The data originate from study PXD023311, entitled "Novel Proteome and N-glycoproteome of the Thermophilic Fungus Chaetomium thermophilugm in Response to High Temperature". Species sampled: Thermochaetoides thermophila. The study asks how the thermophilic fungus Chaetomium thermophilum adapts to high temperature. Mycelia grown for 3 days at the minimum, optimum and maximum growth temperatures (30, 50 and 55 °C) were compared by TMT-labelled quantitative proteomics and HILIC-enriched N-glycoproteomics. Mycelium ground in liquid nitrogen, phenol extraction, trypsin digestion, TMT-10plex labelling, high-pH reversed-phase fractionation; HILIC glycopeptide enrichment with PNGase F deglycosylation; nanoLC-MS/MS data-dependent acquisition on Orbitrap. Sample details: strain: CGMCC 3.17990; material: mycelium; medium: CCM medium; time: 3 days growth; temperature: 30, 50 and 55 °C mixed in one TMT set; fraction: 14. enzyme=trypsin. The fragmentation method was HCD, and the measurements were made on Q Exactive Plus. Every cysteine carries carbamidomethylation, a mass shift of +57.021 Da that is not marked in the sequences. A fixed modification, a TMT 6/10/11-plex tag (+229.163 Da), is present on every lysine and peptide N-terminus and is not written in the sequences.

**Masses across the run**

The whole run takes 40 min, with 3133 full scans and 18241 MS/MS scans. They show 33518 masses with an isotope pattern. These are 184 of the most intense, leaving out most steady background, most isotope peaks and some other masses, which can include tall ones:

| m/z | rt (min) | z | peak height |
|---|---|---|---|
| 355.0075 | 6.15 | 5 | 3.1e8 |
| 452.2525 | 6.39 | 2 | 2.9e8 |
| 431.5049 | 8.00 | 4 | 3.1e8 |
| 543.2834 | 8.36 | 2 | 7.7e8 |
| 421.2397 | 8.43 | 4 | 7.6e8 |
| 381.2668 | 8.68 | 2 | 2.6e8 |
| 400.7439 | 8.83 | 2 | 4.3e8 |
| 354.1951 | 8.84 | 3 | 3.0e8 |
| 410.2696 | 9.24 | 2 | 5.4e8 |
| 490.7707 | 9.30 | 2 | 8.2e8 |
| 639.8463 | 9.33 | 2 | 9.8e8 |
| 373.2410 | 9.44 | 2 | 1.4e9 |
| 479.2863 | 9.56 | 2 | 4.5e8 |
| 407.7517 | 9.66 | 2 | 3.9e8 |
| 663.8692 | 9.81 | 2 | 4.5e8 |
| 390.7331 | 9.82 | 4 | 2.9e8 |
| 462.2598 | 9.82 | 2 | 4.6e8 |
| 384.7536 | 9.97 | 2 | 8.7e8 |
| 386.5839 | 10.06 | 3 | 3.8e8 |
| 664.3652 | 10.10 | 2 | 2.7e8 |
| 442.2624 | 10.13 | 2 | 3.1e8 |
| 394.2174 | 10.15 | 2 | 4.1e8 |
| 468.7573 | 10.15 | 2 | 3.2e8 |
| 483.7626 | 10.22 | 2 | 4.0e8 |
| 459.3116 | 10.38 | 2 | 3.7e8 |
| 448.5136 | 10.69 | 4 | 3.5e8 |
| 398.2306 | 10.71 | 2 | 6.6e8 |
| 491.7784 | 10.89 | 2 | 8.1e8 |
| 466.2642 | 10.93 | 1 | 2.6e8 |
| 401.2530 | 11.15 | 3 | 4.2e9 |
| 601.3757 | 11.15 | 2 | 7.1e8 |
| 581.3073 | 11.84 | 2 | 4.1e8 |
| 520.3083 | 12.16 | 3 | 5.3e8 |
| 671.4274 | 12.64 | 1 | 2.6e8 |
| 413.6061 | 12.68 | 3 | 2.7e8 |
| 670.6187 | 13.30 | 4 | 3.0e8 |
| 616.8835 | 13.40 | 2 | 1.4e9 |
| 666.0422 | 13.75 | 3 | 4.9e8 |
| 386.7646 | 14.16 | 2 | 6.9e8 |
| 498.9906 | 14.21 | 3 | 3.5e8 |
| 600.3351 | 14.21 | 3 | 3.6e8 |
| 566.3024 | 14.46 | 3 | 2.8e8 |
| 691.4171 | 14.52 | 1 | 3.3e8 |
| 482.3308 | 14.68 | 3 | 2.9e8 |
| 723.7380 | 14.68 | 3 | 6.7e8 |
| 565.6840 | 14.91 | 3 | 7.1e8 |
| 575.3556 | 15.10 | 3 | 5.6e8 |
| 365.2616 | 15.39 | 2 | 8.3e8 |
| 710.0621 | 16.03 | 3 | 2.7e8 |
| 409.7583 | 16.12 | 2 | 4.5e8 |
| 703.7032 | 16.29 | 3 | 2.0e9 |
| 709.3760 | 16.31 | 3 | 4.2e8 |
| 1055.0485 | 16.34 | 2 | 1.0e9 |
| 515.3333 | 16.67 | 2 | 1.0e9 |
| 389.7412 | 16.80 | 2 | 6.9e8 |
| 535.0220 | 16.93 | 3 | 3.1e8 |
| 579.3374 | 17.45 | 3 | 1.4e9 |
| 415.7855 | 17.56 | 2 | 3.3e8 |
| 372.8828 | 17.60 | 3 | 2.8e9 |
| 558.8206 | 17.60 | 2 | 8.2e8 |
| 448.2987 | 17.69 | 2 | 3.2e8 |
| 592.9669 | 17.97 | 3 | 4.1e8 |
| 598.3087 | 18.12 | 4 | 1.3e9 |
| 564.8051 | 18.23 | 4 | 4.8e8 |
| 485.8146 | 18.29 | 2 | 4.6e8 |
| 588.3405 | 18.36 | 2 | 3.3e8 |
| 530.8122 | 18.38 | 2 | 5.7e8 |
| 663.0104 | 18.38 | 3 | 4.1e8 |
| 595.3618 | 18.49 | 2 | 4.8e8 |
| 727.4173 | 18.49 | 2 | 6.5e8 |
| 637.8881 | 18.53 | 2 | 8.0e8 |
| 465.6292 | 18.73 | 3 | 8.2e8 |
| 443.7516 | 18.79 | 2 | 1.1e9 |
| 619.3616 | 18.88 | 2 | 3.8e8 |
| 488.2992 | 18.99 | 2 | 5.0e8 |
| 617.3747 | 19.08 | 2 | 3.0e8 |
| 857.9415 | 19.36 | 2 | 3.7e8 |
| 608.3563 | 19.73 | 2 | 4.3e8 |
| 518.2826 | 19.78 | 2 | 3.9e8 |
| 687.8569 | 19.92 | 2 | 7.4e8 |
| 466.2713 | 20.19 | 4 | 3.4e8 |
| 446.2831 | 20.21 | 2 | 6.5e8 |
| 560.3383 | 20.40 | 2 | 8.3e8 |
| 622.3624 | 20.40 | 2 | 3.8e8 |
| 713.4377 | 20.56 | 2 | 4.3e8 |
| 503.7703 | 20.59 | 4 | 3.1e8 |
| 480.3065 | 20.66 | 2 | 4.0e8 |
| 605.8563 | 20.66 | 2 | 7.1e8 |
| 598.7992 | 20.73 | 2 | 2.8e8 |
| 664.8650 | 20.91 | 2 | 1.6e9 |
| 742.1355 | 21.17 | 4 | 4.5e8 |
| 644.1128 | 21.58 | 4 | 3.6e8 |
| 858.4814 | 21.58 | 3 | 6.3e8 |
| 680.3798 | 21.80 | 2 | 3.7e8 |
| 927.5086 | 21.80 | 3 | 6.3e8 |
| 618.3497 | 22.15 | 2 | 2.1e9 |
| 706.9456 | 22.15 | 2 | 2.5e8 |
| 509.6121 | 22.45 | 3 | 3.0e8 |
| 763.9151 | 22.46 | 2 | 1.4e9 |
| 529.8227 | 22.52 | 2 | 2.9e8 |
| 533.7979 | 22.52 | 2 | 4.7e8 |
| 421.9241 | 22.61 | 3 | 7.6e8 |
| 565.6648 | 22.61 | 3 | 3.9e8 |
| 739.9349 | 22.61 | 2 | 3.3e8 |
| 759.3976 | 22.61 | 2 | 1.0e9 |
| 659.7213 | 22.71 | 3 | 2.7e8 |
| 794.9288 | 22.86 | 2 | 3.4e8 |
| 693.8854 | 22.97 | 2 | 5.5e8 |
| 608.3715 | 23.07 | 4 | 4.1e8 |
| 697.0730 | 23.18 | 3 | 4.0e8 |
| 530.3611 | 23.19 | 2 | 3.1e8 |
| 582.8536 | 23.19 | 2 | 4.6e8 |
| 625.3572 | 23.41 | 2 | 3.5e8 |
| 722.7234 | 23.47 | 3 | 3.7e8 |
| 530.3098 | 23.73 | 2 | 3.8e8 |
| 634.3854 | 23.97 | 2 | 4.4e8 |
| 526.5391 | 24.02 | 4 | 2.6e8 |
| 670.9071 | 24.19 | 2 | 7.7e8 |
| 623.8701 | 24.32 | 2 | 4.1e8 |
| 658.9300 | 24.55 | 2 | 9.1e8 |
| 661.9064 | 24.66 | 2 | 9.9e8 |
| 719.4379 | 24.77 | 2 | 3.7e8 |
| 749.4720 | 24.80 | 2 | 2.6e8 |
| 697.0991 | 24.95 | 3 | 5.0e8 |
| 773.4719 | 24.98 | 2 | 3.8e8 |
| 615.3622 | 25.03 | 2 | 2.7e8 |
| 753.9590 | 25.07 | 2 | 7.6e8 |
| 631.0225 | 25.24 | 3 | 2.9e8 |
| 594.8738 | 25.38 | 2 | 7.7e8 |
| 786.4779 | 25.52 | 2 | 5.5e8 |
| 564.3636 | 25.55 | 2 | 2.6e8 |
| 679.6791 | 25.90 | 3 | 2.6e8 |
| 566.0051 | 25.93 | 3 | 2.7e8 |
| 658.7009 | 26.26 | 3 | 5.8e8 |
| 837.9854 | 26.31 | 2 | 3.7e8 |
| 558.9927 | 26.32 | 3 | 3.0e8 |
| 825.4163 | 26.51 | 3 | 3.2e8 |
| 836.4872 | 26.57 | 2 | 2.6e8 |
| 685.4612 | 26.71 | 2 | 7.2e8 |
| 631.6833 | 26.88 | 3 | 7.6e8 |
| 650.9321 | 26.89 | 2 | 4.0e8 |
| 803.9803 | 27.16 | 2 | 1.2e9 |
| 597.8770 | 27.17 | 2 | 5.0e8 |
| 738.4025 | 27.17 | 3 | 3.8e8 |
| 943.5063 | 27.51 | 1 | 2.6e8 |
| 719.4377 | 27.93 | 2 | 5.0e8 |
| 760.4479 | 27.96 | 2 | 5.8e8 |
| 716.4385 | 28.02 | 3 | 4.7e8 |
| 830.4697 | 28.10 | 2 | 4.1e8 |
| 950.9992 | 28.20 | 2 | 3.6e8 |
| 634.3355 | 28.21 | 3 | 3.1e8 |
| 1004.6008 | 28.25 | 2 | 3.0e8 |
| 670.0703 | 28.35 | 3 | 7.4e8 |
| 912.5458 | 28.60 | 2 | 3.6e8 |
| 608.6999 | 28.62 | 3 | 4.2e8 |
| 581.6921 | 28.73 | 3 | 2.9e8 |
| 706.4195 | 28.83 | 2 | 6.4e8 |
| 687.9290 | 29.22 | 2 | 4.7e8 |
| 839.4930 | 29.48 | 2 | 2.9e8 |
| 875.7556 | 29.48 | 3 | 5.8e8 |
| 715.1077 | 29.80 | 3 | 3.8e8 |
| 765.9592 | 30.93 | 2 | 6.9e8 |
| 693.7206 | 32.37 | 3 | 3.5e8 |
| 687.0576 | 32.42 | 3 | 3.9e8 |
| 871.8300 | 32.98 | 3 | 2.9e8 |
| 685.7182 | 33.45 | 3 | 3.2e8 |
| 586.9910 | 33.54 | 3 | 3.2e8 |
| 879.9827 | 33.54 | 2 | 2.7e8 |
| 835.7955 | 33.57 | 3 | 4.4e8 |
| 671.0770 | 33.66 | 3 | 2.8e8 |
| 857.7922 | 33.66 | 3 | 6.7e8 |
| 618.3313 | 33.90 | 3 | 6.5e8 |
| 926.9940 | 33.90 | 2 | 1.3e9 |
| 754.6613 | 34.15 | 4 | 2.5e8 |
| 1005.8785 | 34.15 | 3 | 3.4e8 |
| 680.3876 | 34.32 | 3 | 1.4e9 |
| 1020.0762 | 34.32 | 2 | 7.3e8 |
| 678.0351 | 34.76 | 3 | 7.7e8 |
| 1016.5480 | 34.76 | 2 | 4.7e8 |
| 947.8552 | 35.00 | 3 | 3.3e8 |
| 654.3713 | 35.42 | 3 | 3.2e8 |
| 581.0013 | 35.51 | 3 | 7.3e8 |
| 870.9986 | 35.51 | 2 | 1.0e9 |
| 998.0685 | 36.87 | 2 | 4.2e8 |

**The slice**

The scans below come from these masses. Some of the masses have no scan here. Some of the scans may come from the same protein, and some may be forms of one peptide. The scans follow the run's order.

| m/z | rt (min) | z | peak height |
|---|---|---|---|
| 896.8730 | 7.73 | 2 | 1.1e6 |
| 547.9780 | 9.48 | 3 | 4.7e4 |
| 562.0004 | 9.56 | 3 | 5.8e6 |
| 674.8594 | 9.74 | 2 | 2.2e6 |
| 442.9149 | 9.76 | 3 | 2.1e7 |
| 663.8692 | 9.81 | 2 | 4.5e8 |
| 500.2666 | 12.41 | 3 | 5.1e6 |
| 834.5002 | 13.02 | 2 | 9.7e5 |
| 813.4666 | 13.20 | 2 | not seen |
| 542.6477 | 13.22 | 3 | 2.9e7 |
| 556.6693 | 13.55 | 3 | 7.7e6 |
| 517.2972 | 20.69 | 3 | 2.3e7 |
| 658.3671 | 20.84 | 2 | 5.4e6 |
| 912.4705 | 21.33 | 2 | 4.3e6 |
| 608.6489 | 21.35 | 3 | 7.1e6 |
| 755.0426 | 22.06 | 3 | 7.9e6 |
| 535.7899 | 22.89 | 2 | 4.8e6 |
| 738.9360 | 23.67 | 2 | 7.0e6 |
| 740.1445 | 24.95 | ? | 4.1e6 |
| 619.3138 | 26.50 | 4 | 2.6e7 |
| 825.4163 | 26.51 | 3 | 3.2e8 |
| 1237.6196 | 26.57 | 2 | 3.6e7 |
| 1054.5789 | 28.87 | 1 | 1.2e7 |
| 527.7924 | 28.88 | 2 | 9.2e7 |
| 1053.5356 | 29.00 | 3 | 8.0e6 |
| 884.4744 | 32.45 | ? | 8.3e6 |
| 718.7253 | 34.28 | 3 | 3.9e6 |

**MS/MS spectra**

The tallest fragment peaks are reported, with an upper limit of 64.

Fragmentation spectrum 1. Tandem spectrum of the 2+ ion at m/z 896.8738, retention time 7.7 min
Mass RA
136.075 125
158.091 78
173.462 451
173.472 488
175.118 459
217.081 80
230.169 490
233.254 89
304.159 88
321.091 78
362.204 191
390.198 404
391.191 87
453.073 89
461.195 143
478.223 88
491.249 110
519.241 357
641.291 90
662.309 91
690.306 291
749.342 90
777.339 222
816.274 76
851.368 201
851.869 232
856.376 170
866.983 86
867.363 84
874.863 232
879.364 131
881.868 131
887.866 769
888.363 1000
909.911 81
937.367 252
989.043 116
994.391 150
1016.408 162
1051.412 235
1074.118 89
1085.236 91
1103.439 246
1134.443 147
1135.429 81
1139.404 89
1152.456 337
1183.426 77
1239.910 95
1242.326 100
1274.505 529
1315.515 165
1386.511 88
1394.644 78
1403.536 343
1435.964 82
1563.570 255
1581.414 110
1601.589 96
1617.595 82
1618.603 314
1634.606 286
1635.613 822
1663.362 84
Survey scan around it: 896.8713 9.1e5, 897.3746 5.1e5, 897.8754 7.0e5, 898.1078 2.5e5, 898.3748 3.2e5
Labelled peaks:
- y_1, 175.118
- y_2, 304.159
- y_3, 391.191
- y_4, 478.223
- y_5, 641.291
- y_8, 856.376
- y_9, 1016.408
- y_10, 1103.439
- y_12, 1274.505
- y_13, 1403.536
- b_1, 390.198
- b_2, 519.241
- b_4, 690.306
- b_5, 777.339
- b_6, 937.367
- b_7, 994.391
- b_8, 1051.412
- b_9, 1152.456
- b_10, 1315.515
- y_1-NH3, 158.091
- y_4-NH3, 461.195
- y_13-NH3, 1386.511
- b_9-H2O, 1134.443
- b_9-NH3, 1135.429
- b_13-NH3, 1601.589
- a_1, 362.204
- a_2, 491.249
- a_4, 662.309
- a_5, 749.342
- precursor-H2O^2+, 887.866
- precursor-NH3^2+, 888.363
- int. SE, 217.081
- immonium Y, 136.075
- cleaved tag, 230.169
Leading candidate: CEGNSCGGTYSSER
Reliability: 99%
Protein: Glucanase (CTHT_0031000, G0S477, Chaetomium thermophilum)

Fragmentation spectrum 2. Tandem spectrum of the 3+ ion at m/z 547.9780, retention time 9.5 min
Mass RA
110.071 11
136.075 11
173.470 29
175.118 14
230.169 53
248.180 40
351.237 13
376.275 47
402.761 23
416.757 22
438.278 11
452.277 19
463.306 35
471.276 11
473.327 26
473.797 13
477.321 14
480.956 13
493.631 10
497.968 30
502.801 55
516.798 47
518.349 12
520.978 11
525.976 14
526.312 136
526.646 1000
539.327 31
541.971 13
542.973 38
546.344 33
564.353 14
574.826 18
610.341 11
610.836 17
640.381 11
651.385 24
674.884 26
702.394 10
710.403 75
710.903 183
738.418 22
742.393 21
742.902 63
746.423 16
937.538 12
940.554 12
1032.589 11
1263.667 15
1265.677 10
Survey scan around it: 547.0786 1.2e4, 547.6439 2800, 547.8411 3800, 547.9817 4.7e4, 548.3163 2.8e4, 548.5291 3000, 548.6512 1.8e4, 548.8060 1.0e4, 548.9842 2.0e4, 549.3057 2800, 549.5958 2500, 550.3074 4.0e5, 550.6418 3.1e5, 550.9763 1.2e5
Labelled peaks:
- y_1, 376.275
- y_2, 463.306
- y_3, 610.341
- b_3^2+, 351.237
- b_4^2+, 416.757
- b_5^2+, 452.277
- b_6, 1032.589
- b_6^2+, 516.798
- y_3-CH4SO, 546.344
- y_5-CH4SO, 746.423
- precursor-CH4SO^3+, 526.646
- precursor-H2O^3+, 541.971
- cleaved tag, 230.169
Leading candidate: KGGMAQ[+0.9840]M[+15.9949]SK
Reliability: 80%
Protein: Glucanase (CTHT_0031000, G0S477, Chaetomium thermophilum), if the peptide is right

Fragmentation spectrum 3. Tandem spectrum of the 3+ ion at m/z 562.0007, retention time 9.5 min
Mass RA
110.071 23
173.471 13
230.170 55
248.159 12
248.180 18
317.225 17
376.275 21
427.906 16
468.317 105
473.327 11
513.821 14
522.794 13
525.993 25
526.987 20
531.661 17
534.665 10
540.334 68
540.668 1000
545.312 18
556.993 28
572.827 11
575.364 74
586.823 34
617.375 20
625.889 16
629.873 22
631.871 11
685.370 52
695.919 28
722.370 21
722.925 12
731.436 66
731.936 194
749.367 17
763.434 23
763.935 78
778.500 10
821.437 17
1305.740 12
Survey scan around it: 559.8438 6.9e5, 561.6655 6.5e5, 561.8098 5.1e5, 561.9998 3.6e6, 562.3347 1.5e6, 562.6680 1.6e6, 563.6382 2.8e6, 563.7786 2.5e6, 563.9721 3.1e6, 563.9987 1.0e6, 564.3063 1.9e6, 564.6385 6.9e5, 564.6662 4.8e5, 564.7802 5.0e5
Labelled peaks:
- y_1, 376.275
- y_4^2+, 468.317
- y_6^2+, 575.364
- y_7^2+, 625.889
- b_5, 749.367
- y_7-NH3^2+, 617.375
- b_5-CH4SO, 685.370
- precursor-CH4SO^3+, 540.668
- cleaved tag, 230.170
Leading candidate: GM[+15.9949]TVDTTKK
Reliability: 90%
Protein: Glucanase (CTHT_0031000, G0S477, Chaetomium thermophilum)

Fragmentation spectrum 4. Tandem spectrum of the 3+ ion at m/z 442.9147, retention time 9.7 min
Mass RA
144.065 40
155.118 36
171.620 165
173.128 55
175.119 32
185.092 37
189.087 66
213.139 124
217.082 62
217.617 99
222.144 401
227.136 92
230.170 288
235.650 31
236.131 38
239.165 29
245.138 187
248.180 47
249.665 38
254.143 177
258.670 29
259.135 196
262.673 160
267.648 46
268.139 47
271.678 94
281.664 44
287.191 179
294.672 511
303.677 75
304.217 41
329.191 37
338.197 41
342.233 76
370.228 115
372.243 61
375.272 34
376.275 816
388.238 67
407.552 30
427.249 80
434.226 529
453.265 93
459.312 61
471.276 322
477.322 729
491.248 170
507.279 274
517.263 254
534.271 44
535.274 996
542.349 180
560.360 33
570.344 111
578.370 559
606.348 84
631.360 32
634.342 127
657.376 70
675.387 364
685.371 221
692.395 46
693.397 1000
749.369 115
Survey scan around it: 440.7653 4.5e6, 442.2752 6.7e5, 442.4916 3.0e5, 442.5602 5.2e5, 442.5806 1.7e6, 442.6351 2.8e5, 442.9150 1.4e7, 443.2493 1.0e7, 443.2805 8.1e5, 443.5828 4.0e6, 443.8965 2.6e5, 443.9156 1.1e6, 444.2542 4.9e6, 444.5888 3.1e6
Labelled peaks:
- y_1, 376.275
- y_2, 477.322
- y_2^2+, 239.165
- y_3, 578.370
- y_4, 693.397
- b_1, 287.191
- b_2, 434.226
- b_3, 535.274
- b_4, 634.342
- b_5, 749.369
- y_2-H2O, 459.312
- y_3-H2O, 560.360
- y_4-H2O, 675.387
- y_4-H2O^2+, 338.197
- b_2-CH4SO, 370.228
- b_3-CH4SO, 471.276
- b_3-H2O, 517.263
- b_4-CH4SO, 570.344
- b_5-CH4SO, 685.371
- a_3, 507.279
- a_4, 606.348
- int. DT-CO, 189.087
- int. DT, 217.082
- cleaved tag, 230.170
Leading candidate: GM[+15.9949]TVDTTK
Reliability: 99%
Protein: Glucanase (CTHT_0031000, G0S477, Chaetomium thermophilum)

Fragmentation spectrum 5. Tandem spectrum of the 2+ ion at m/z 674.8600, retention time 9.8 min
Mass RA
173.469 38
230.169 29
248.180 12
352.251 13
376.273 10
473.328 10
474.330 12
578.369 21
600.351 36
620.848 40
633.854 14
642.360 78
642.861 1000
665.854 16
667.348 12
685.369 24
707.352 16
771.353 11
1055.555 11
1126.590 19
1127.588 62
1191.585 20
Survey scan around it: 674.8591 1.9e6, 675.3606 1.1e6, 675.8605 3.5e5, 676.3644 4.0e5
Labelled peaks:
- y_1, 376.273
- y_3, 578.369
- b_5, 771.353
- b_5-CH4SO, 707.352
- precursor-CH4SO^2+, 642.861
- precursor-H2O^2+, 665.854
- cleaved tag, 230.169
Leading candidate: GM[+15.9949]TVDTTK, carrying a sodium ion in place of a proton (+21.982 Da) at an undetermined site
Reliability: 35%
Protein: Glucanase (CTHT_0031000, G0S477, Chaetomium thermophilum), if the peptide is right

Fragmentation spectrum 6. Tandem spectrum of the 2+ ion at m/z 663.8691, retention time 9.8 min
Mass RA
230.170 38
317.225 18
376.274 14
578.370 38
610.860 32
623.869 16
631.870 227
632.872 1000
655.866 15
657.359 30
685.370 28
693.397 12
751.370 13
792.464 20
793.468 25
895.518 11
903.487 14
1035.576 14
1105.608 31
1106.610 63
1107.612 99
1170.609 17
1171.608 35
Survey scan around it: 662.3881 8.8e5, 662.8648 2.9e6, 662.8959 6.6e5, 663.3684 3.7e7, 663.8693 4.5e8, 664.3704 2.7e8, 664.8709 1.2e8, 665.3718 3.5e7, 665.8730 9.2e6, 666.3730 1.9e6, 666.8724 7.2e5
Same neutral mass as scan 4, in a different charge state and at about the same time. The peaks in common include that scan's y_1, y_3 and y_4.
Labelled peaks:
- y_1, 376.274
- y_3, 578.370
- y_4, 693.397
- y_5, 792.464
- b_5-CH4SO, 685.370
- precursor-CH4SO^2+, 631.870
- cleaved tag, 230.170
Leading candidate: GM[+15.9949]TVDTTK
Reliability: 90%
Protein: Glucanase (CTHT_0031000, G0S477, Chaetomium thermophilum)

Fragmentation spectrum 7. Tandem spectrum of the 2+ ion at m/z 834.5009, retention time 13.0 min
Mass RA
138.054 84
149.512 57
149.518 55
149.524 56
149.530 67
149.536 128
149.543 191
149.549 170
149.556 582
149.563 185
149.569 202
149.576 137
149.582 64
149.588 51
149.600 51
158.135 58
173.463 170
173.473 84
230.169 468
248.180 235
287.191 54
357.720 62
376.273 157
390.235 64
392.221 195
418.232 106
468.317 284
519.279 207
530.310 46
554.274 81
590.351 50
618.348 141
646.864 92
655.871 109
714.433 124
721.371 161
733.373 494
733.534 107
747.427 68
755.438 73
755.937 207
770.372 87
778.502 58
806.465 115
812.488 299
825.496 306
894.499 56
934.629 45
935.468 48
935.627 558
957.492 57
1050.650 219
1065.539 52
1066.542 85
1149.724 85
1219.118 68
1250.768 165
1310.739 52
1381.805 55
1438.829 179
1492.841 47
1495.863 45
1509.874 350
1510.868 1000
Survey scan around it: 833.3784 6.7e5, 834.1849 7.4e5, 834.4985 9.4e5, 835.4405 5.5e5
Against scan 3, this peptide measures about 15.99 Da lighter. Recurring here: scan 3's y_1 and y_4^2+. Moved by the same mass: that scan's b_5 to 733.373.
Labelled peaks:
- y_1, 376.273
- y_2, 733.534
- y_4, 935.627
- y_4^2+, 468.317
- y_5, 1050.650
- y_6, 1149.724
- y_7, 1250.768
- y_8, 1381.805
- b_1, 287.191
- b_2, 418.232
- b_3, 519.279
- b_4, 618.348
- b_5, 733.373
- b_7, 935.468
- b_8^2+, 646.864
- a_2, 390.235
- a_4, 590.351
- precursor-H2O^2+, 825.496
- cleaved tag, 230.169
Leading candidate: GMTVDTTKK
Reliability: 99%
Protein: Glucanase (CTHT_0031000, G0S477, Chaetomium thermophilum)

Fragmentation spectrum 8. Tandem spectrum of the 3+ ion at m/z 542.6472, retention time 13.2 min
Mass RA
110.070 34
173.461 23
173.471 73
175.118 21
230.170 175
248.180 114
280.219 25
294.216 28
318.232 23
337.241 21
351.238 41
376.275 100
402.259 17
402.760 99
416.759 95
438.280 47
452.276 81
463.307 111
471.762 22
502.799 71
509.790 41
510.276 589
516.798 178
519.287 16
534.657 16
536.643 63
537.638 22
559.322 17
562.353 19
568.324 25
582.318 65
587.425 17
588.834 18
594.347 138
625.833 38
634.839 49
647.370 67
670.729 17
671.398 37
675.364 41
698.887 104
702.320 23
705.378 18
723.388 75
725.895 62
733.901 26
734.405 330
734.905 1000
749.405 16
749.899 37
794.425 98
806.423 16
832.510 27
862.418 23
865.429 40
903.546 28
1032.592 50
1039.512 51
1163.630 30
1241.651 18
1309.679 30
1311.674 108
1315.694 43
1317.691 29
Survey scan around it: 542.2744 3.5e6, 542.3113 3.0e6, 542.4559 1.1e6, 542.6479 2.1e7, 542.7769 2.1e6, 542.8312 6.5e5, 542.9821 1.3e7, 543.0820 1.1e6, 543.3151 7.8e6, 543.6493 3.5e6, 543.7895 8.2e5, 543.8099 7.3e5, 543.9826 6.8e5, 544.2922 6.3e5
Labelled peaks:
- y_1, 376.275
- y_2, 463.307
- y_3, 594.347
- y_4, 723.388
- y_5, 794.425
- y_8, 1039.512
- b_1, 587.425
- b_1^2+, 294.216
- b_3^2+, 351.238
- b_4, 832.510
- b_4^2+, 416.759
- b_5, 903.546
- b_5^2+, 452.276
- b_6, 1032.592
- b_6^2+, 516.798
- b_7, 1163.630
- b_7^2+, 582.318
- b_8^2+, 625.833
- y_4-H2O, 705.378
- precursor-H2O^3+, 536.643
- cleaved tag, 230.170
Leading candidate: KGGMAQ[+0.9840]MSK
Reliability: 99%
Protein: Glucanase (CTHT_0031000, G0S477, Chaetomium thermophilum)

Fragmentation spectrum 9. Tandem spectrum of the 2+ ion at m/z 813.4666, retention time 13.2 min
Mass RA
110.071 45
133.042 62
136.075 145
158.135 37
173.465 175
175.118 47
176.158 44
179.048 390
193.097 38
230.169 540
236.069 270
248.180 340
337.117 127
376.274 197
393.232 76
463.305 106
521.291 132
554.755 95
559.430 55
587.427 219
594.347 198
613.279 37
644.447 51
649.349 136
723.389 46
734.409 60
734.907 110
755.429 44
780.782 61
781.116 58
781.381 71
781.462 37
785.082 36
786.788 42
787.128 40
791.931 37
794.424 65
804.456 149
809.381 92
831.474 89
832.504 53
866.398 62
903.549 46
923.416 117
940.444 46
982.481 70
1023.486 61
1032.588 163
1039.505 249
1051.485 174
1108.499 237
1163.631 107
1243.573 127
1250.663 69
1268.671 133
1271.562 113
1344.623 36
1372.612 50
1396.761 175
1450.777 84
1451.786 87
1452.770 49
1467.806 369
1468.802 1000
The same neutral mass as scan 8, at another charge and at about the same time. The peaks in common include that scan's b_6, b_7, y_1, y_2, y_3, y_4, y_5 and y_8.
Labelled peaks:
- y_1, 376.274
- y_2, 463.305
- y_3, 594.347
- y_4, 723.389
- y_5, 794.424
- y_7, 982.481
- y_8, 1039.505
- b_1, 587.427
- b_2, 644.447
- b_4, 832.504
- b_5, 903.549
- b_6, 1032.588
- b_7, 1163.631
- b_8, 1250.663
- a_1, 559.430
- precursor-H2O^2+, 804.456
- cleaved tag, 230.169
Leading candidate: KGGMAQ[+0.9840]MSK
Reliability: 99%
Protein: Glucanase (CTHT_0031000, G0S477, Chaetomium thermophilum)

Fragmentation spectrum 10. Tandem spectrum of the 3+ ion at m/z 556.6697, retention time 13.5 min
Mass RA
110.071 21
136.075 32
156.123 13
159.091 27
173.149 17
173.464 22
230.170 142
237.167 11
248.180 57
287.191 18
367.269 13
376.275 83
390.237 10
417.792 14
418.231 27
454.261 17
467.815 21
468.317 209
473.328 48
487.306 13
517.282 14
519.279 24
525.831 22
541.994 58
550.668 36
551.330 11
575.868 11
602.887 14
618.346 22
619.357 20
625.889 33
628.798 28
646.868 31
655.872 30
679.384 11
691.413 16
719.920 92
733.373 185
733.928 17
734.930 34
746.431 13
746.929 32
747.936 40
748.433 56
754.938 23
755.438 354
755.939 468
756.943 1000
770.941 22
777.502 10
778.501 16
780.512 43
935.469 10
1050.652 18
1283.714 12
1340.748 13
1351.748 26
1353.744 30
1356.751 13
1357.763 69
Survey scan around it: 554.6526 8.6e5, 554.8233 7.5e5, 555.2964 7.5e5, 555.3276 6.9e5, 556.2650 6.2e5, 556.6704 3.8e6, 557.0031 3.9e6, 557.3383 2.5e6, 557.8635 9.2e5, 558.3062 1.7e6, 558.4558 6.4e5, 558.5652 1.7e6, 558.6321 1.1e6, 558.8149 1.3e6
The same neutral mass as scan 7, at another charge and at about the same time. Shared peaks include scan 7's b_3, b_4, b_5, b_7, b_8^2+, y_1, y_4^2+ and y_5.
Labelled peaks:
- y_1, 376.275
- y_2^2+, 367.269
- y_3^2+, 417.792
- y_4^2+, 468.317
- y_5, 1050.652
- y_5^2+, 525.831
- y_7^2+, 625.889
- y_8^2+, 691.413
- b_1, 287.191
- b_2, 418.231
- b_3, 519.279
- b_4, 618.346
- b_5, 733.373
- b_7, 935.469
- b_8^2+, 646.868
- a_2, 390.237
- precursor-H2O^3+, 550.668
- cleaved tag, 230.170
Leading candidate: GMTVDTTKK
Reliability: 99%
Protein: Glucanase (CTHT_0031000, G0S477, Chaetomium thermophilum)

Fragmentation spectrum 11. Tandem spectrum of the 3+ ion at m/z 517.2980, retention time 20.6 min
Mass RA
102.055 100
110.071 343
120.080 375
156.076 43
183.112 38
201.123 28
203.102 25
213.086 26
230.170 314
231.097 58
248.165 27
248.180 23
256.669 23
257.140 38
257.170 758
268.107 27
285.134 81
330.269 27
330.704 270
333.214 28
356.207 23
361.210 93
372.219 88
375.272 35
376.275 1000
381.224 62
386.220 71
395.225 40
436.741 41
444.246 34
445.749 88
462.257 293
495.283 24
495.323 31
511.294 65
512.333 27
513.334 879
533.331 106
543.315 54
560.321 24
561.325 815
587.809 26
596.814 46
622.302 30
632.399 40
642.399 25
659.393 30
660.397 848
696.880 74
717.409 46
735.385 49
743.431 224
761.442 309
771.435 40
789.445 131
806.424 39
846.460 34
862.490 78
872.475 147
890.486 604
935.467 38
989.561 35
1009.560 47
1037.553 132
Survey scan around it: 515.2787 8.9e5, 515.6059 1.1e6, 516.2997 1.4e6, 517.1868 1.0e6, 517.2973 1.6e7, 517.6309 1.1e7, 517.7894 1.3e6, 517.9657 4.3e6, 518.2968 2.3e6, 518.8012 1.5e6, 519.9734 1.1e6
Labelled peaks:
- y_1, 376.275
- y_2, 513.334
- y_2^2+, 257.170
- y_3^2+, 330.704
- y_4, 789.445
- y_4^2+, 395.225
- y_5^2+, 445.749
- y_6, 989.561
- y_6^2+, 495.283
- b_1, 361.210
- b_2, 462.257
- b_3, 561.325
- b_4, 660.397
- b_5, 761.442
- b_6, 890.486
- b_7, 1037.553
- b_8^2+, 587.809
- y_2-H2O, 495.323
- y_4-H2O, 771.435
- y_5-H2O^2+, 436.741
- b_2-H2O, 444.246
- b_3-H2O, 543.315
- b_5-H2O, 743.431
- b_6-H2O, 872.475
- a_1, 333.214
- a_3, 533.331
- a_4, 632.399
- a_6, 862.490
- a_7, 1009.560
- precursor-H2O^3+, 511.294
- int. TV-H2O, 183.112
- int. TV, 201.123
- int. TQ[+0.9840]-CO, 203.102
- int. TQ[+0.9840]-H2O, 213.086
- int. TQ[+0.9840], 231.097
- int. FH-CO, 257.140
- int. FH, 285.134
- immonium H, 110.071
- immonium F, 120.080
- cleaved tag, 230.170
Leading candidate: MTVVTQ[+0.9840]FHK
Reliability: 99%
Protein: Glucanase (CTHT_0031000, G0S477, Chaetomium thermophilum)

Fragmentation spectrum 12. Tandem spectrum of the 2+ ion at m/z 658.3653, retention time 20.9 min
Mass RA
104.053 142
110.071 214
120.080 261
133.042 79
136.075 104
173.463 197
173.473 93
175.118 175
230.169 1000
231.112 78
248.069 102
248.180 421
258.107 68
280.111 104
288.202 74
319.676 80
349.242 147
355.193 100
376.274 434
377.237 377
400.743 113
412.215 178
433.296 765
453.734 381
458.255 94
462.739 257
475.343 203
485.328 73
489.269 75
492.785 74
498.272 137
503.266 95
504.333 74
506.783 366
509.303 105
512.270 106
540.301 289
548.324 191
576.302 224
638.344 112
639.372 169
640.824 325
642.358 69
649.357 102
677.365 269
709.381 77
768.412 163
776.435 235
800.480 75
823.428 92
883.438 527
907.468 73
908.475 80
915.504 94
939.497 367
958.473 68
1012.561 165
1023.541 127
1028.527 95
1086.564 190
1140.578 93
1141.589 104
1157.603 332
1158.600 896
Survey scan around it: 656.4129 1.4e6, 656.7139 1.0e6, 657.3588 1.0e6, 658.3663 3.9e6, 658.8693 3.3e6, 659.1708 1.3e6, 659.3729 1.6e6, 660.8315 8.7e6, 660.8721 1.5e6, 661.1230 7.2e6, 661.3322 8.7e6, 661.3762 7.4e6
Labelled peaks:
- y_1, 376.274
- y_2, 433.296
- y_3, 548.324
- y_4, 677.365
- y_5, 776.435
- y_6, 939.497
- b_1, 377.237
- b_2, 540.301
- b_3, 639.372
- b_4, 768.412
- b_5, 883.438
- a_1, 349.242
- precursor-H2O^2+, 649.357
- immonium F, 120.080
- immonium Y, 136.075
- cleaved tag, 230.169
Leading candidate: FYVQ[+0.9840]DGK
Reliability: 99%
Protein: Glucanase (CTHT_0031000, G0S477, Chaetomium thermophilum)

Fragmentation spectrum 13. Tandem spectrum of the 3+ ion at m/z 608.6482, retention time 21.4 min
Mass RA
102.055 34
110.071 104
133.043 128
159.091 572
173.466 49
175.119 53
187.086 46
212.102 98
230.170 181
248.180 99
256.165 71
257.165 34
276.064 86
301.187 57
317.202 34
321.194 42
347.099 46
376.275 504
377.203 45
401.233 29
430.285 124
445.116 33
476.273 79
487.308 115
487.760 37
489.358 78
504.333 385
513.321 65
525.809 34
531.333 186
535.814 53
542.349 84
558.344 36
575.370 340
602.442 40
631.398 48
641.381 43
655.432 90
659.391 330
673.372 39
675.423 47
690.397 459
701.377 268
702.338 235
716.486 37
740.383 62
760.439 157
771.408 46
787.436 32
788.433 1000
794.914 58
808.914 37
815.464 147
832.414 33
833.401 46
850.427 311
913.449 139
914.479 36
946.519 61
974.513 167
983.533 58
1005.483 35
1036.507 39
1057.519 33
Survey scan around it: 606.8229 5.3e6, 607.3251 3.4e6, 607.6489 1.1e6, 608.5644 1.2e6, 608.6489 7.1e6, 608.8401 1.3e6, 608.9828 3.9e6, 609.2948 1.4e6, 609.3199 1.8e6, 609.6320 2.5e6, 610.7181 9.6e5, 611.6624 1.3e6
Labelled peaks:
- y_1, 376.275
- y_2, 504.333
- y_3, 575.370
- y_4, 690.397
- y_5, 850.427
- y_6, 1036.507
- b_1, 317.202
- b_2, 430.285
- b_3, 531.333
- b_4, 659.391
- b_5, 788.433
- b_6, 974.513
- y_2-NH3, 487.308
- y_3-NH3, 558.344
- y_4-NH3, 673.372
- y_5-H2O, 832.414
- y_5-NH3, 833.401
- b_3-H2O, 513.321
- b_4-H2O, 641.381
- b_5-NH3, 771.408
- a_4, 631.398
- a_5, 760.439
- a_6, 946.519
- int. CD, 276.064
- int. CDA, 347.099
- immonium E, 102.055
- immonium C(cam), 133.043
- immonium W, 159.091
- cleaved tag, 230.170
Leading candidate: SITQEWCDAQK
Reliability: 99%
Protein: Glucanase (CTHT_0031000, G0S477, Chaetomium thermophilum)

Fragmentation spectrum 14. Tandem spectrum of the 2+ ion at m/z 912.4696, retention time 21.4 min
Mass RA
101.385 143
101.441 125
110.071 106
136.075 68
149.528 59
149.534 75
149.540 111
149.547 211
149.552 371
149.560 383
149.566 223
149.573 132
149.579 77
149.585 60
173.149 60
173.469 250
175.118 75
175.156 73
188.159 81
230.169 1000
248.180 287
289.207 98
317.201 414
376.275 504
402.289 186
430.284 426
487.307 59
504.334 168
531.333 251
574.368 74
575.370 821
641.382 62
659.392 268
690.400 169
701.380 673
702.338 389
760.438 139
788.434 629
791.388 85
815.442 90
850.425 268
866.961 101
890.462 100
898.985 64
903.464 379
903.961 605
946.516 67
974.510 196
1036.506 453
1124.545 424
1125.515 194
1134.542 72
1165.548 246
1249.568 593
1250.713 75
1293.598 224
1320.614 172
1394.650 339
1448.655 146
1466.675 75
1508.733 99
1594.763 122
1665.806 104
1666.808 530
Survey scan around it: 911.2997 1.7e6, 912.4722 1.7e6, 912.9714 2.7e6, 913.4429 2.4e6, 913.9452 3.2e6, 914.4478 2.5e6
Same neutral mass as scan 13, at another charge and at about the same time. Shared peaks include that scan's b_5, b_6, y_1, y_2, y_3, y_4, y_5 and y_6.
Labelled peaks:
- y_1, 376.275
- y_2, 504.334
- y_3, 575.370
- y_4, 690.400
- y_5, 850.425
- y_6, 1036.506
- y_7, 1165.548
- y_8, 1293.598
- y_9, 1394.650
- b_1, 317.201
- b_2, 430.284
- b_3, 531.333
- b_4, 659.392
- b_5, 788.434
- b_6, 974.510
- b_7, 1134.542
- b_8, 1249.568
- b_9, 1320.614
- b_10, 1448.655
- y_2-NH3, 487.307
- b_4-H2O, 641.382
- a_1, 289.207
- a_2, 402.289
- a_5, 760.438
- a_6, 946.516
- precursor-H2O^2+, 903.464
- precursor-NH3^2+, 903.961
- cleaved tag, 230.169
Leading candidate: SITQEWCDAQK
Reliability: 99%
Protein: Glucanase (CTHT_0031000, G0S477, Chaetomium thermophilum)

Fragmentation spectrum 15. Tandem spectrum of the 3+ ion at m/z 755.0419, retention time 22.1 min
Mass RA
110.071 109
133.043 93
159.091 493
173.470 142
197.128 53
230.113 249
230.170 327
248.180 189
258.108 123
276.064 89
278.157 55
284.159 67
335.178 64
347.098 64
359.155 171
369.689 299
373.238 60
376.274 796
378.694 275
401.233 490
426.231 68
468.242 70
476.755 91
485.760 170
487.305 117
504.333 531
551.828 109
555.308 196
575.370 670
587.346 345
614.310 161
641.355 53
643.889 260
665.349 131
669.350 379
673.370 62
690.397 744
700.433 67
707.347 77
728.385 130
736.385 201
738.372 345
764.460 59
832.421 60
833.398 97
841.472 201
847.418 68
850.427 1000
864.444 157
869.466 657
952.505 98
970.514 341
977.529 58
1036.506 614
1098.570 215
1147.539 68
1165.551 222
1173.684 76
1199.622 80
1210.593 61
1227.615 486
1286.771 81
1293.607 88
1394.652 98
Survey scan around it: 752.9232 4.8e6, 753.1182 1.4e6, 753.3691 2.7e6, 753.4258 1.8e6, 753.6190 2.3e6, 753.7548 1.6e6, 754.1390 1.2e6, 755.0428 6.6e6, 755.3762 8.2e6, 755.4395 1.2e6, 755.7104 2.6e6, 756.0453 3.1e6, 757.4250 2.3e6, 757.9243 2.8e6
Against scan 14, the neutral mass is about 439.18 Da heavier. Recurring here: that scan's y_2, y_3, y_4, y_5, y_6, y_7, y_8 and y_9. Shifted by that mass: that scan's b_2 to 869.466 (b_7 here), b_3 to 970.514 (b_8 here), b_4 to 1098.570 (b_9 here), b_5 to 1227.615 (b_10 here).
Labelled peaks:
- y_1, 376.274
- y_2, 504.333
- y_3, 575.370
- y_4, 690.397
- y_5, 850.427
- y_6, 1036.506
- y_7, 1165.551
- y_8, 1293.607
- y_9, 1394.652
- b_2, 401.233
- b_4, 555.308
- b_5, 669.350
- b_7, 869.466
- b_8, 970.514
- b_9, 1098.570
- b_10, 1227.615
- y_2-NH3, 487.305
- y_4-NH3, 673.370
- y_5-H2O, 832.421
- y_5-NH3, 833.398
- y_7-H2O, 1147.539
- b_6-H2O, 738.372
- b_8-H2O, 952.505
- b_10-NH3, 1210.593
- a_2, 373.238
- a_5, 641.355
- a_7, 841.472
- a_10, 1199.622
- int. TQ, 230.113
- int. QE, 258.108
- int. CD, 276.064
- int. TQE, 359.155
- immonium C(cam), 133.043
- immonium W, 159.091
- cleaved tag, 230.170
Leading candidate: GNPGNSITQEWCDAQK
Reliability: 99%
Protein: Glucanase (CTHT_0031000, G0S477, Chaetomium thermophilum)

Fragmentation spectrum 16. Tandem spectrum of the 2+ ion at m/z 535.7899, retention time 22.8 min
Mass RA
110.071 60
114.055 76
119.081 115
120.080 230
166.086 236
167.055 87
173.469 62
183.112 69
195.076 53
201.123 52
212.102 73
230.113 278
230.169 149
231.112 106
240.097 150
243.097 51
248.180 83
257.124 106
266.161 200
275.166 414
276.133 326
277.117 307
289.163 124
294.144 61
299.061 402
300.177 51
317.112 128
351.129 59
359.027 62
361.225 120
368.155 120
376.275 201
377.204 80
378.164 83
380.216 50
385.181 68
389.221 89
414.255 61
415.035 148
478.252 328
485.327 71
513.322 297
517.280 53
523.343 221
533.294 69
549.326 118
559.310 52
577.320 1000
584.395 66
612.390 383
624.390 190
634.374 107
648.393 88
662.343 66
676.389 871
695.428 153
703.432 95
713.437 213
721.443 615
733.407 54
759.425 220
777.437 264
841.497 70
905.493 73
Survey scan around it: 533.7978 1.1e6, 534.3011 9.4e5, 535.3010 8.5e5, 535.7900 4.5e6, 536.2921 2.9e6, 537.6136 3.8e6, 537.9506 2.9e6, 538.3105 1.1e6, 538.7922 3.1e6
Labelled peaks:
- y_1, 166.086
- y_2, 294.144
- b_1, 377.204
- b_2, 478.252
- b_3, 577.320
- b_4, 676.389
- b_5, 777.437
- b_6, 905.493
- y_2-H2O, 276.133
- y_2-NH3, 277.117
- y_3-NH3, 378.164
- b_2-CH4SO, 414.255
- b_3-CH4SO, 513.322
- b_3-H2O, 559.310
- b_4-CH4SO, 612.390
- b_5-CH4SO, 713.437
- b_5-H2O, 759.425
- b_6-CH4SO, 841.497
- a_3, 549.326
- a_4, 648.393
- immonium F, 120.080
- cleaved tag, 230.169
Leading candidate: M[+15.9949]TVVTQF
Reliability: 99%
Protein: Glucanase (CTHT_0031000, G0S477, Chaetomium thermophilum)

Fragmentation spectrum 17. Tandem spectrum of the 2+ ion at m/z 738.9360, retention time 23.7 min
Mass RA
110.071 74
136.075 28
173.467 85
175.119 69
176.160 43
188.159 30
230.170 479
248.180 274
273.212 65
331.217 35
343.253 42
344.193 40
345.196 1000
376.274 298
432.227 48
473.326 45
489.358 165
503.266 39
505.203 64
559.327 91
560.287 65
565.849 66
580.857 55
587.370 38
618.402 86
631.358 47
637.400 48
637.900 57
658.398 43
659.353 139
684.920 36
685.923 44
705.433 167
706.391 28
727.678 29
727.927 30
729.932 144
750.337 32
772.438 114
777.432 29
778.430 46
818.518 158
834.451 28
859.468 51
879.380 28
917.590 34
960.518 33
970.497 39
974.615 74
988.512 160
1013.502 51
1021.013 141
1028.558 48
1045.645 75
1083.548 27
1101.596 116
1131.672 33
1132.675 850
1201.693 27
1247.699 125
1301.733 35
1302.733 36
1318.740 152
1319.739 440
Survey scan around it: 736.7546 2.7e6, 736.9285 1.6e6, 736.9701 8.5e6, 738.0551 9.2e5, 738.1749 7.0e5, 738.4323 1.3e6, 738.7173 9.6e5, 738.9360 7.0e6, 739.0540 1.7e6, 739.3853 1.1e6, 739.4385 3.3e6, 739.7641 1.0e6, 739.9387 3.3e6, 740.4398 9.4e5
Labelled peaks:
- y_1, 376.274
- y_2, 489.358
- y_3, 618.402
- y_4, 705.433
- y_5, 818.518
- y_6, 917.590
- y_7, 974.615
- y_8, 1045.645
- y_9, 1132.675
- b_1, 345.196
- b_2, 432.227
- b_3, 503.266
- b_4, 560.287
- b_5, 659.353
- b_6, 772.438
- b_7, 859.468
- b_8, 988.512
- b_9, 1101.596
- b_8-H2O, 970.497
- a_5, 631.358
- a_8, 960.518
- precursor-H2O^2+, 729.932
- cleaved tag, 230.170
Leading candidate: N[+0.9840]SAGVLSEIK
Reliability: 99%
Protein: Glucanase (CTHT_0031000, G0S477, Chaetomium thermophilum)

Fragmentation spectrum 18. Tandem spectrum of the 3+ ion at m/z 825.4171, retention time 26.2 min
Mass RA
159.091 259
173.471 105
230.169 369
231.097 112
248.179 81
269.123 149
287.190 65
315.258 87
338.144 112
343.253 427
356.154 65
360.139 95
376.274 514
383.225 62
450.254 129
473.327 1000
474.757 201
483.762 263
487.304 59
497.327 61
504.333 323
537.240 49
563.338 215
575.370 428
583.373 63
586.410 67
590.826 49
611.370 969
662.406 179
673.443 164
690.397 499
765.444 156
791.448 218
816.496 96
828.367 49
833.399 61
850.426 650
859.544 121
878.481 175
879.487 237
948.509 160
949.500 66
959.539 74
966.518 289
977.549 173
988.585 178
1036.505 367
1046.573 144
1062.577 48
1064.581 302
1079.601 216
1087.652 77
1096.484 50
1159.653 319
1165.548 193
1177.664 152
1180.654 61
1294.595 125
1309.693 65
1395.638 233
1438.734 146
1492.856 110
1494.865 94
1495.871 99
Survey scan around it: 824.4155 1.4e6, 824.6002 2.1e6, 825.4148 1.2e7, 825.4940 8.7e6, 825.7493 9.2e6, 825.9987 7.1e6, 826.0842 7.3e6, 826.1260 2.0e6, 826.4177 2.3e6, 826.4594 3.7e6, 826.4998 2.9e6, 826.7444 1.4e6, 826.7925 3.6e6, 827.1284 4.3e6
Compared with scan 15, this peptide measures about 211.13 Da heavier. Shared peaks include scan 15's y_1, y_2, y_3, y_4, y_5, y_6 and y_7. Shifted by that mass: scan 15's b_9 to 1309.693 (b_11 here), b_10 to 1438.734 (b_12 here).
Labelled peaks:
- y_1, 376.274
- y_2, 504.333
- y_3, 575.370
- y_4, 690.397
- y_5, 850.426
- y_6, 1036.505
- y_7, 1165.548
- y_8, 1294.595
- y_9, 1395.638
- b_1, 343.253
- b_3, 497.327
- b_4, 611.370
- b_6, 765.444
- b_7, 879.487
- b_8, 966.518
- b_9, 1079.601
- b_10, 1180.654
- b_11, 1309.693
- b_12, 1438.734
- y_2-NH3, 487.304
- y_5-NH3, 833.399
- b_8-H2O, 948.509
- b_8-NH3, 949.500
- b_9-NH3, 1062.577
- a_1, 315.258
- a_4, 583.373
- int. TQ[+0.9840], 231.097
- int. PGN, 269.123
- int. PGNS, 356.154
- int. TQ[+0.9840]E, 360.139
- int. PGNPGN, 537.240
- immonium W, 159.091
- cleaved tag, 230.169
Leading candidate: IPGNPGNSITQ[+0.9840]EWCDAQK
Reliability: 99%
Protein: Glucanase (CTHT_0031000, G0S477, Chaetomium thermophilum)

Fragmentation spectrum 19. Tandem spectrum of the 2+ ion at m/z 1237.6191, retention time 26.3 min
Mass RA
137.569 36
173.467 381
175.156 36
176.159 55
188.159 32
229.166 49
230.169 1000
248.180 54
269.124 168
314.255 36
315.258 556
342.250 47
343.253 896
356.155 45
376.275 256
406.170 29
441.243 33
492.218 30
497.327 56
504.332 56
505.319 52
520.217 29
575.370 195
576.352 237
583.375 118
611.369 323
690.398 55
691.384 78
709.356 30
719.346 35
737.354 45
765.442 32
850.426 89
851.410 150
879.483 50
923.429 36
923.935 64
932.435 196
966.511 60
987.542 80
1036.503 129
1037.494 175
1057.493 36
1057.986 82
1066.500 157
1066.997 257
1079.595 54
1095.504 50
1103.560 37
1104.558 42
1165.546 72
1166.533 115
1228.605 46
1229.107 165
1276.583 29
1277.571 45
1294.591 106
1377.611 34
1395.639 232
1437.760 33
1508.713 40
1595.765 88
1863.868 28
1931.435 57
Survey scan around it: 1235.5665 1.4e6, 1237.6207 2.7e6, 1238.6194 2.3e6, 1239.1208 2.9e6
Same neutral mass as scan 18, at another charge and at about the same time. A modification may sit on another residue here, which would move the fragments between the two sites. Recurring here: that scan's b_4, b_6, b_7, b_8, b_9, y_1, y_8 and y_9.
Labelled peaks:
- y_1, 376.275
- y_2, 505.319
- y_3, 576.352
- y_4, 691.384
- y_5, 851.410
- y_6, 1037.494
- y_7, 1166.533
- y_8, 1294.591
- y_9, 1395.639
- y_10, 1508.713
- y_11, 1595.765
- y_14, 1863.868
- y_14^2+, 932.435
- y_17^2+, 1066.500
- b_1, 343.253
- b_3, 497.327
- b_4, 611.369
- b_6, 765.442
- b_7, 879.483
- b_8, 966.511
- b_9, 1079.595
- b_12, 1437.760
- y_8-H2O, 1276.583
- y_8-NH3, 1277.571
- y_9-H2O, 1377.611
- y_14-H2O^2+, 923.429
- y_14-NH3^2+, 923.935
- y_17-H2O^2+, 1057.493
- y_17-NH3^2+, 1057.986
- a_1, 315.258
- a_4, 583.375
- precursor-H2O^2+, 1228.605
- precursor-NH3^2+, 1229.107
- int. PGN, 269.124
- int. PGNS, 356.155
- cleaved tag, 230.169
- y_17^2+ isotope, 1066.997
Leading candidate: IPGNPGNSITQEWCDAQ[+0.9840]K
Reliability: 85%
Also possible: IPGNPGNSITQ[+0.9840]EWCDAQK 10%
Protein: Glucanase (CTHT_0031000, G0S477, Chaetomium thermophilum)

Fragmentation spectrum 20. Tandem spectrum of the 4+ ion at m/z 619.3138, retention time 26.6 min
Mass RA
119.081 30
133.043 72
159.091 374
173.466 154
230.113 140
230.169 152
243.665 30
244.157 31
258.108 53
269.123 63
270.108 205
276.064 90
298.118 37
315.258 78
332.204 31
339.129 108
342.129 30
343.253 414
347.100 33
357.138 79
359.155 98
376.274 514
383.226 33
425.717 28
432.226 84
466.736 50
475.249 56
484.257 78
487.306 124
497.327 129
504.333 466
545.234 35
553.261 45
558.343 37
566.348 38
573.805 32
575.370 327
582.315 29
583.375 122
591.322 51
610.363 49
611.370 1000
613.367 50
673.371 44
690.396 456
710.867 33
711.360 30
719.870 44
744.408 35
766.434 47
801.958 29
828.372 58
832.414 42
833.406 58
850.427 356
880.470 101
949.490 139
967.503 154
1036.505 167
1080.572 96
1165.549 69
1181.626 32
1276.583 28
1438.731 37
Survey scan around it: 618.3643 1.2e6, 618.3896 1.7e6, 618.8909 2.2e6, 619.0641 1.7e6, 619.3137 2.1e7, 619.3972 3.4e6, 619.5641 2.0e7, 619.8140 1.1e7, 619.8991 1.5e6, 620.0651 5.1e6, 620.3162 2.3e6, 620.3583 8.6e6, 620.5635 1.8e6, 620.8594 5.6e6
The same neutral mass as scan 19, at another charge and at about the same time. A modification may sit on another residue here, which would move the fragments between the two sites. The peaks in common include that scan's b_1, b_3, b_4 and y_1.
Labelled peaks:
- y_1, 376.274
- y_2, 504.333
- y_3, 575.370
- y_4, 690.396
- y_5, 850.427
- y_5^2+, 425.717
- y_6, 1036.505
- y_7, 1165.549
- b_1, 343.253
- b_3, 497.327
- b_4, 611.370
- b_7, 880.470
- b_8, 967.503
- b_10, 1181.626
- b_12, 1438.731
- y_2-NH3, 487.306
- y_2-NH3^2+, 244.157
- y_3-NH3, 558.343
- y_4-NH3, 673.371
- y_5-H2O, 832.414
- y_5-NH3, 833.406
- y_8-NH3, 1276.583
- b_8-H2O, 949.490
- a_1, 315.258
- a_4, 583.375
- int. TQ, 230.113
- int. QE, 258.108
- int. PGN, 269.123
- int. PGN[+0.9840], 270.108
- int. CD, 276.064
- int. CDA, 347.100
- int. PGN[+0.9840]S, 357.138
- int. TQE, 359.155
- int. TQEW, 545.234
- immonium C(cam), 133.043
- immonium W, 159.091
- cleaved tag, 230.169
Leading candidate: IPGNPGN[+0.9840]SITQEWCDAQK
Reliability: 95%
Protein: Glucanase (CTHT_0031000, G0S477, Chaetomium thermophilum)

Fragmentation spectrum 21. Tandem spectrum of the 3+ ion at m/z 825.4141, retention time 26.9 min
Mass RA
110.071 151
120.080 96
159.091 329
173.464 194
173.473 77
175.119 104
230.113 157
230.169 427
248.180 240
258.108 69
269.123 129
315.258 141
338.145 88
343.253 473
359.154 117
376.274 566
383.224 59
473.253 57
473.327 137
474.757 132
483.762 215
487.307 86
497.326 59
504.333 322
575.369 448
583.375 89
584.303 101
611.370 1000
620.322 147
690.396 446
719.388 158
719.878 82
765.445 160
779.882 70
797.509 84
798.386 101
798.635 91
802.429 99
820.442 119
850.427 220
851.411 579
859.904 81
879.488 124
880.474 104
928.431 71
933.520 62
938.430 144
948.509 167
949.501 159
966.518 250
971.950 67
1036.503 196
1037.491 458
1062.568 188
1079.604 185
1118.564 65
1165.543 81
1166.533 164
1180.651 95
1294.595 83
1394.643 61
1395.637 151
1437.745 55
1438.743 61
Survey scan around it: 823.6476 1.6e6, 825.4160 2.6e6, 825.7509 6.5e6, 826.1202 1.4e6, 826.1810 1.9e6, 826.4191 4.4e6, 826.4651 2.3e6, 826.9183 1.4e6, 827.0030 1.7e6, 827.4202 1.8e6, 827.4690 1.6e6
The same neutral mass as scan 19, at another charge. A modification may sit on another residue here, which would move the fragments between the two sites. Shared peaks include scan 19's b_4, b_6, b_7, b_8, b_9, y_1, y_8 and y_9.
Labelled peaks:
- y_1, 376.274
- y_2, 504.333
- y_3, 575.369
- y_4, 690.396
- y_5, 850.427
- y_6, 1036.503
- y_7, 1165.543
- y_8, 1294.595
- y_9, 1395.637
- y_11^2+, 798.386
- b_1, 343.253
- b_3, 497.326
- b_4, 611.370
- b_6, 765.445
- b_7, 879.488
- b_8, 966.518
- b_9, 1079.604
- b_10, 1180.651
- b_12, 1438.743
- y_2-NH3, 487.307
- b_8-H2O, 948.509
- b_8-NH3, 949.501
- b_9-NH3, 1062.568
- a_1, 315.258
- a_4, 583.375
- int. PGN, 269.123
- immonium W, 159.091
- cleaved tag, 230.169
Leading candidate: IPGNPGNSITQ[+0.9840]EWCDAQK
Reliability: 90%
Protein: Glucanase (CTHT_0031000, G0S477, Chaetomium thermophilum)

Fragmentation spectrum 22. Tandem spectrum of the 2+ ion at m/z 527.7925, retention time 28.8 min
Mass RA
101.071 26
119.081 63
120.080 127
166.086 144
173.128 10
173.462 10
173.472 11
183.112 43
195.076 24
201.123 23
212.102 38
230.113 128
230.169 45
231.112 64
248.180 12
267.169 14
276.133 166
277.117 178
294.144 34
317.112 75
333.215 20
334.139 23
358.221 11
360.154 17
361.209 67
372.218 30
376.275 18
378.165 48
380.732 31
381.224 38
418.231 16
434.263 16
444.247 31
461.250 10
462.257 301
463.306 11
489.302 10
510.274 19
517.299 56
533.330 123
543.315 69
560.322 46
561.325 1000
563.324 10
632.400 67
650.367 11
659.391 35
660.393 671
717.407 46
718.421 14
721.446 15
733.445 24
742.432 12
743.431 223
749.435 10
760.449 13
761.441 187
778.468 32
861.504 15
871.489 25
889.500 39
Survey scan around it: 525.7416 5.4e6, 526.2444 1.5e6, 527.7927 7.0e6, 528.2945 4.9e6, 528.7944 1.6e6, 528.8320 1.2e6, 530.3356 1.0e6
Against scan 16, the neutral mass is about 15.99 Da lighter. Shared peaks include that scan's y_1 and y_2. Moved by the same mass: that scan's b_1 to 361.209, b_2 to 462.257, b_3 to 561.325, b_4 to 660.393, b_5 to 761.441.
Labelled peaks:
- y_1, 166.086
- y_2, 294.144
- b_1, 361.209
- b_2, 462.257
- b_3, 561.325
- b_4, 660.393
- b_5, 761.441
- b_6, 889.500
- y_2-H2O, 276.133
- y_2-NH3, 277.117
- y_3-NH3, 378.165
- b_2-H2O, 444.247
- b_3-H2O, 543.315
- b_5-H2O, 743.431
- b_6-H2O, 871.489
- a_1, 333.215
- a_2, 434.263
- a_3, 533.330
- a_4, 632.400
- a_5, 733.445
- a_6, 861.504
- int. TV-CO, 173.128
- int. TV-H2O, 183.112
- int. TV, 201.123
- int. TQ-H2O, 212.102
- int. TQ, 230.113
- immonium Q, 101.071
- immonium F, 120.080
- cleaved tag, 230.169
Leading candidate: MTVVTQF
Reliability: 99%
Protein: Glucanase (CTHT_0031000, G0S477, Chaetomium thermophilum)

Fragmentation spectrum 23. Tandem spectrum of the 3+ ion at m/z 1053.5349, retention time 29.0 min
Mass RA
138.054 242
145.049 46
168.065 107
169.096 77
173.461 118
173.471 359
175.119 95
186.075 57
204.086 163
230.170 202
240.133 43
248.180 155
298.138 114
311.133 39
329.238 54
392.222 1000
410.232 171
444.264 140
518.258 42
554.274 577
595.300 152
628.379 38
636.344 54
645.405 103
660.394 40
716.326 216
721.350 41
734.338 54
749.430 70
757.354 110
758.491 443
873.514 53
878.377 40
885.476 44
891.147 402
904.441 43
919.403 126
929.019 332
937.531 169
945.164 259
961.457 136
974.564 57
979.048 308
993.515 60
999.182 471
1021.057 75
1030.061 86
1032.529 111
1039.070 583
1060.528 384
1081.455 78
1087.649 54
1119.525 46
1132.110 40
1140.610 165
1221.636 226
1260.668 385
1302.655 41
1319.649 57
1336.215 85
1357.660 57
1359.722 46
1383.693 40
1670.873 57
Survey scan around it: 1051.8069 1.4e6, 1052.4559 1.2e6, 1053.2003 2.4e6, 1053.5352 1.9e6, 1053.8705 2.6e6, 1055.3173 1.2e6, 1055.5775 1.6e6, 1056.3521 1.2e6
Labelled peaks:
- y_1, 175.119
- y_5, 636.344
- y_6, 749.430
- y_11, 1260.668
- b_3, 518.258
- b_7, 904.441
- b_8, 961.457
- b_9, 1060.528
- b_12, 1357.660
- a_9, 1032.529
- cleaved tag, 230.170
Leading candidate: GACPTTSGVPAEIEAQ[+0.9840]VPNSNVIFSNIR
Reliability: 55%
Also possible: GACPTTSGVPAEIEAQVPNSNVIFSNIR at M+1 30%
Protein: Glucanase (CTHT_0031000, G0S477, Chaetomium thermophilum)

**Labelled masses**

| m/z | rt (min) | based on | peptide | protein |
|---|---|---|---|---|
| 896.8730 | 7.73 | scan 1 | CEGNSCGGTYSSER | Glucanase (G0S477) |
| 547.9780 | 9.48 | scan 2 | KGGMAQ[+0.9840]M[+15.9949]SK (uncertain) | Glucanase (G0S477), if the peptide is right |
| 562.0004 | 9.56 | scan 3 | GM[+15.9949]TVDTTKK | Glucanase (G0S477) |
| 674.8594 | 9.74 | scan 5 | GM[+15.9949]TVDTTK, carrying a sodium ion in place of a proton (+21.982 Da) at an undetermined site (only a guess) | Glucanase (G0S477), if the peptide is right |
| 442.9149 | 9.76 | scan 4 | GM[+15.9949]TVDTTK | Glucanase (G0S477) |
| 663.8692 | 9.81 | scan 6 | GM[+15.9949]TVDTTK | Glucanase (G0S477) |
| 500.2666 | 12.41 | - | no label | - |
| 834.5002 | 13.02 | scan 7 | GMTVDTTKK | Glucanase (G0S477) |
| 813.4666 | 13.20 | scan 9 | KGGMAQ[+0.9840]MSK | Glucanase (G0S477) |
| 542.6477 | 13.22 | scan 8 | KGGMAQ[+0.9840]MSK | Glucanase (G0S477) |
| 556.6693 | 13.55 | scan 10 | GMTVDTTKK | Glucanase (G0S477) |
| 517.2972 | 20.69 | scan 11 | MTVVTQ[+0.9840]FHK | Glucanase (G0S477) |
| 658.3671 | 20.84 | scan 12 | FYVQ[+0.9840]DGK | Glucanase (G0S477) |
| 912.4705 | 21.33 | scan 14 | SITQEWCDAQK | Glucanase (G0S477) |
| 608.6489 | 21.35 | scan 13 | SITQEWCDAQK | Glucanase (G0S477) |
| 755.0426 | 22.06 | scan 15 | GNPGNSITQEWCDAQK | Glucanase (G0S477) |
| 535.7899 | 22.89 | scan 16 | M[+15.9949]TVVTQF | Glucanase (G0S477) |
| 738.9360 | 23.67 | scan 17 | N[+0.9840]SAGVLSEIK | Glucanase (G0S477) |
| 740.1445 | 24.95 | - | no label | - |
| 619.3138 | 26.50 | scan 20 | IPGNPGN[+0.9840]SITQEWCDAQK | Glucanase (G0S477) |
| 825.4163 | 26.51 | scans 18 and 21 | IPGNPGNSITQ[+0.9840]EWCDAQK | Glucanase (G0S477) |
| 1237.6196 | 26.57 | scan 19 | IPGNPGNSITQEWCDAQ[+0.9840]K (site uncertain) | Glucanase (G0S477) |
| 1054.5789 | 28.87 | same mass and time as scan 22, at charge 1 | MTVVTQF | Glucanase (G0S477) |
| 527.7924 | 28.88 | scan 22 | MTVVTQF | Glucanase (G0S477) |
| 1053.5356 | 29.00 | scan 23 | GACPTTSGVPAEIEAQ[+0.9840]VPNSNVIFSNIR (uncertain) | Glucanase (G0S477) |
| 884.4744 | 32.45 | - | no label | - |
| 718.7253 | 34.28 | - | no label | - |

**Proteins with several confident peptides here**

- Scans 1, 3, 4, 6, 7, 8, 9, 10, 11, 12, 13, 14, 15, 16, 17, 18, 19, 20, 21, 22 and 23: 12 peptides of Glucanase (CTHT_0031000, G0S477, Chaetomium thermophilum). These scans cover residues 257-270, 296-323, 325-331, 340-357, 369-377 and 417-444 of its 530 residues. Scans 2 and 5 may belong here too.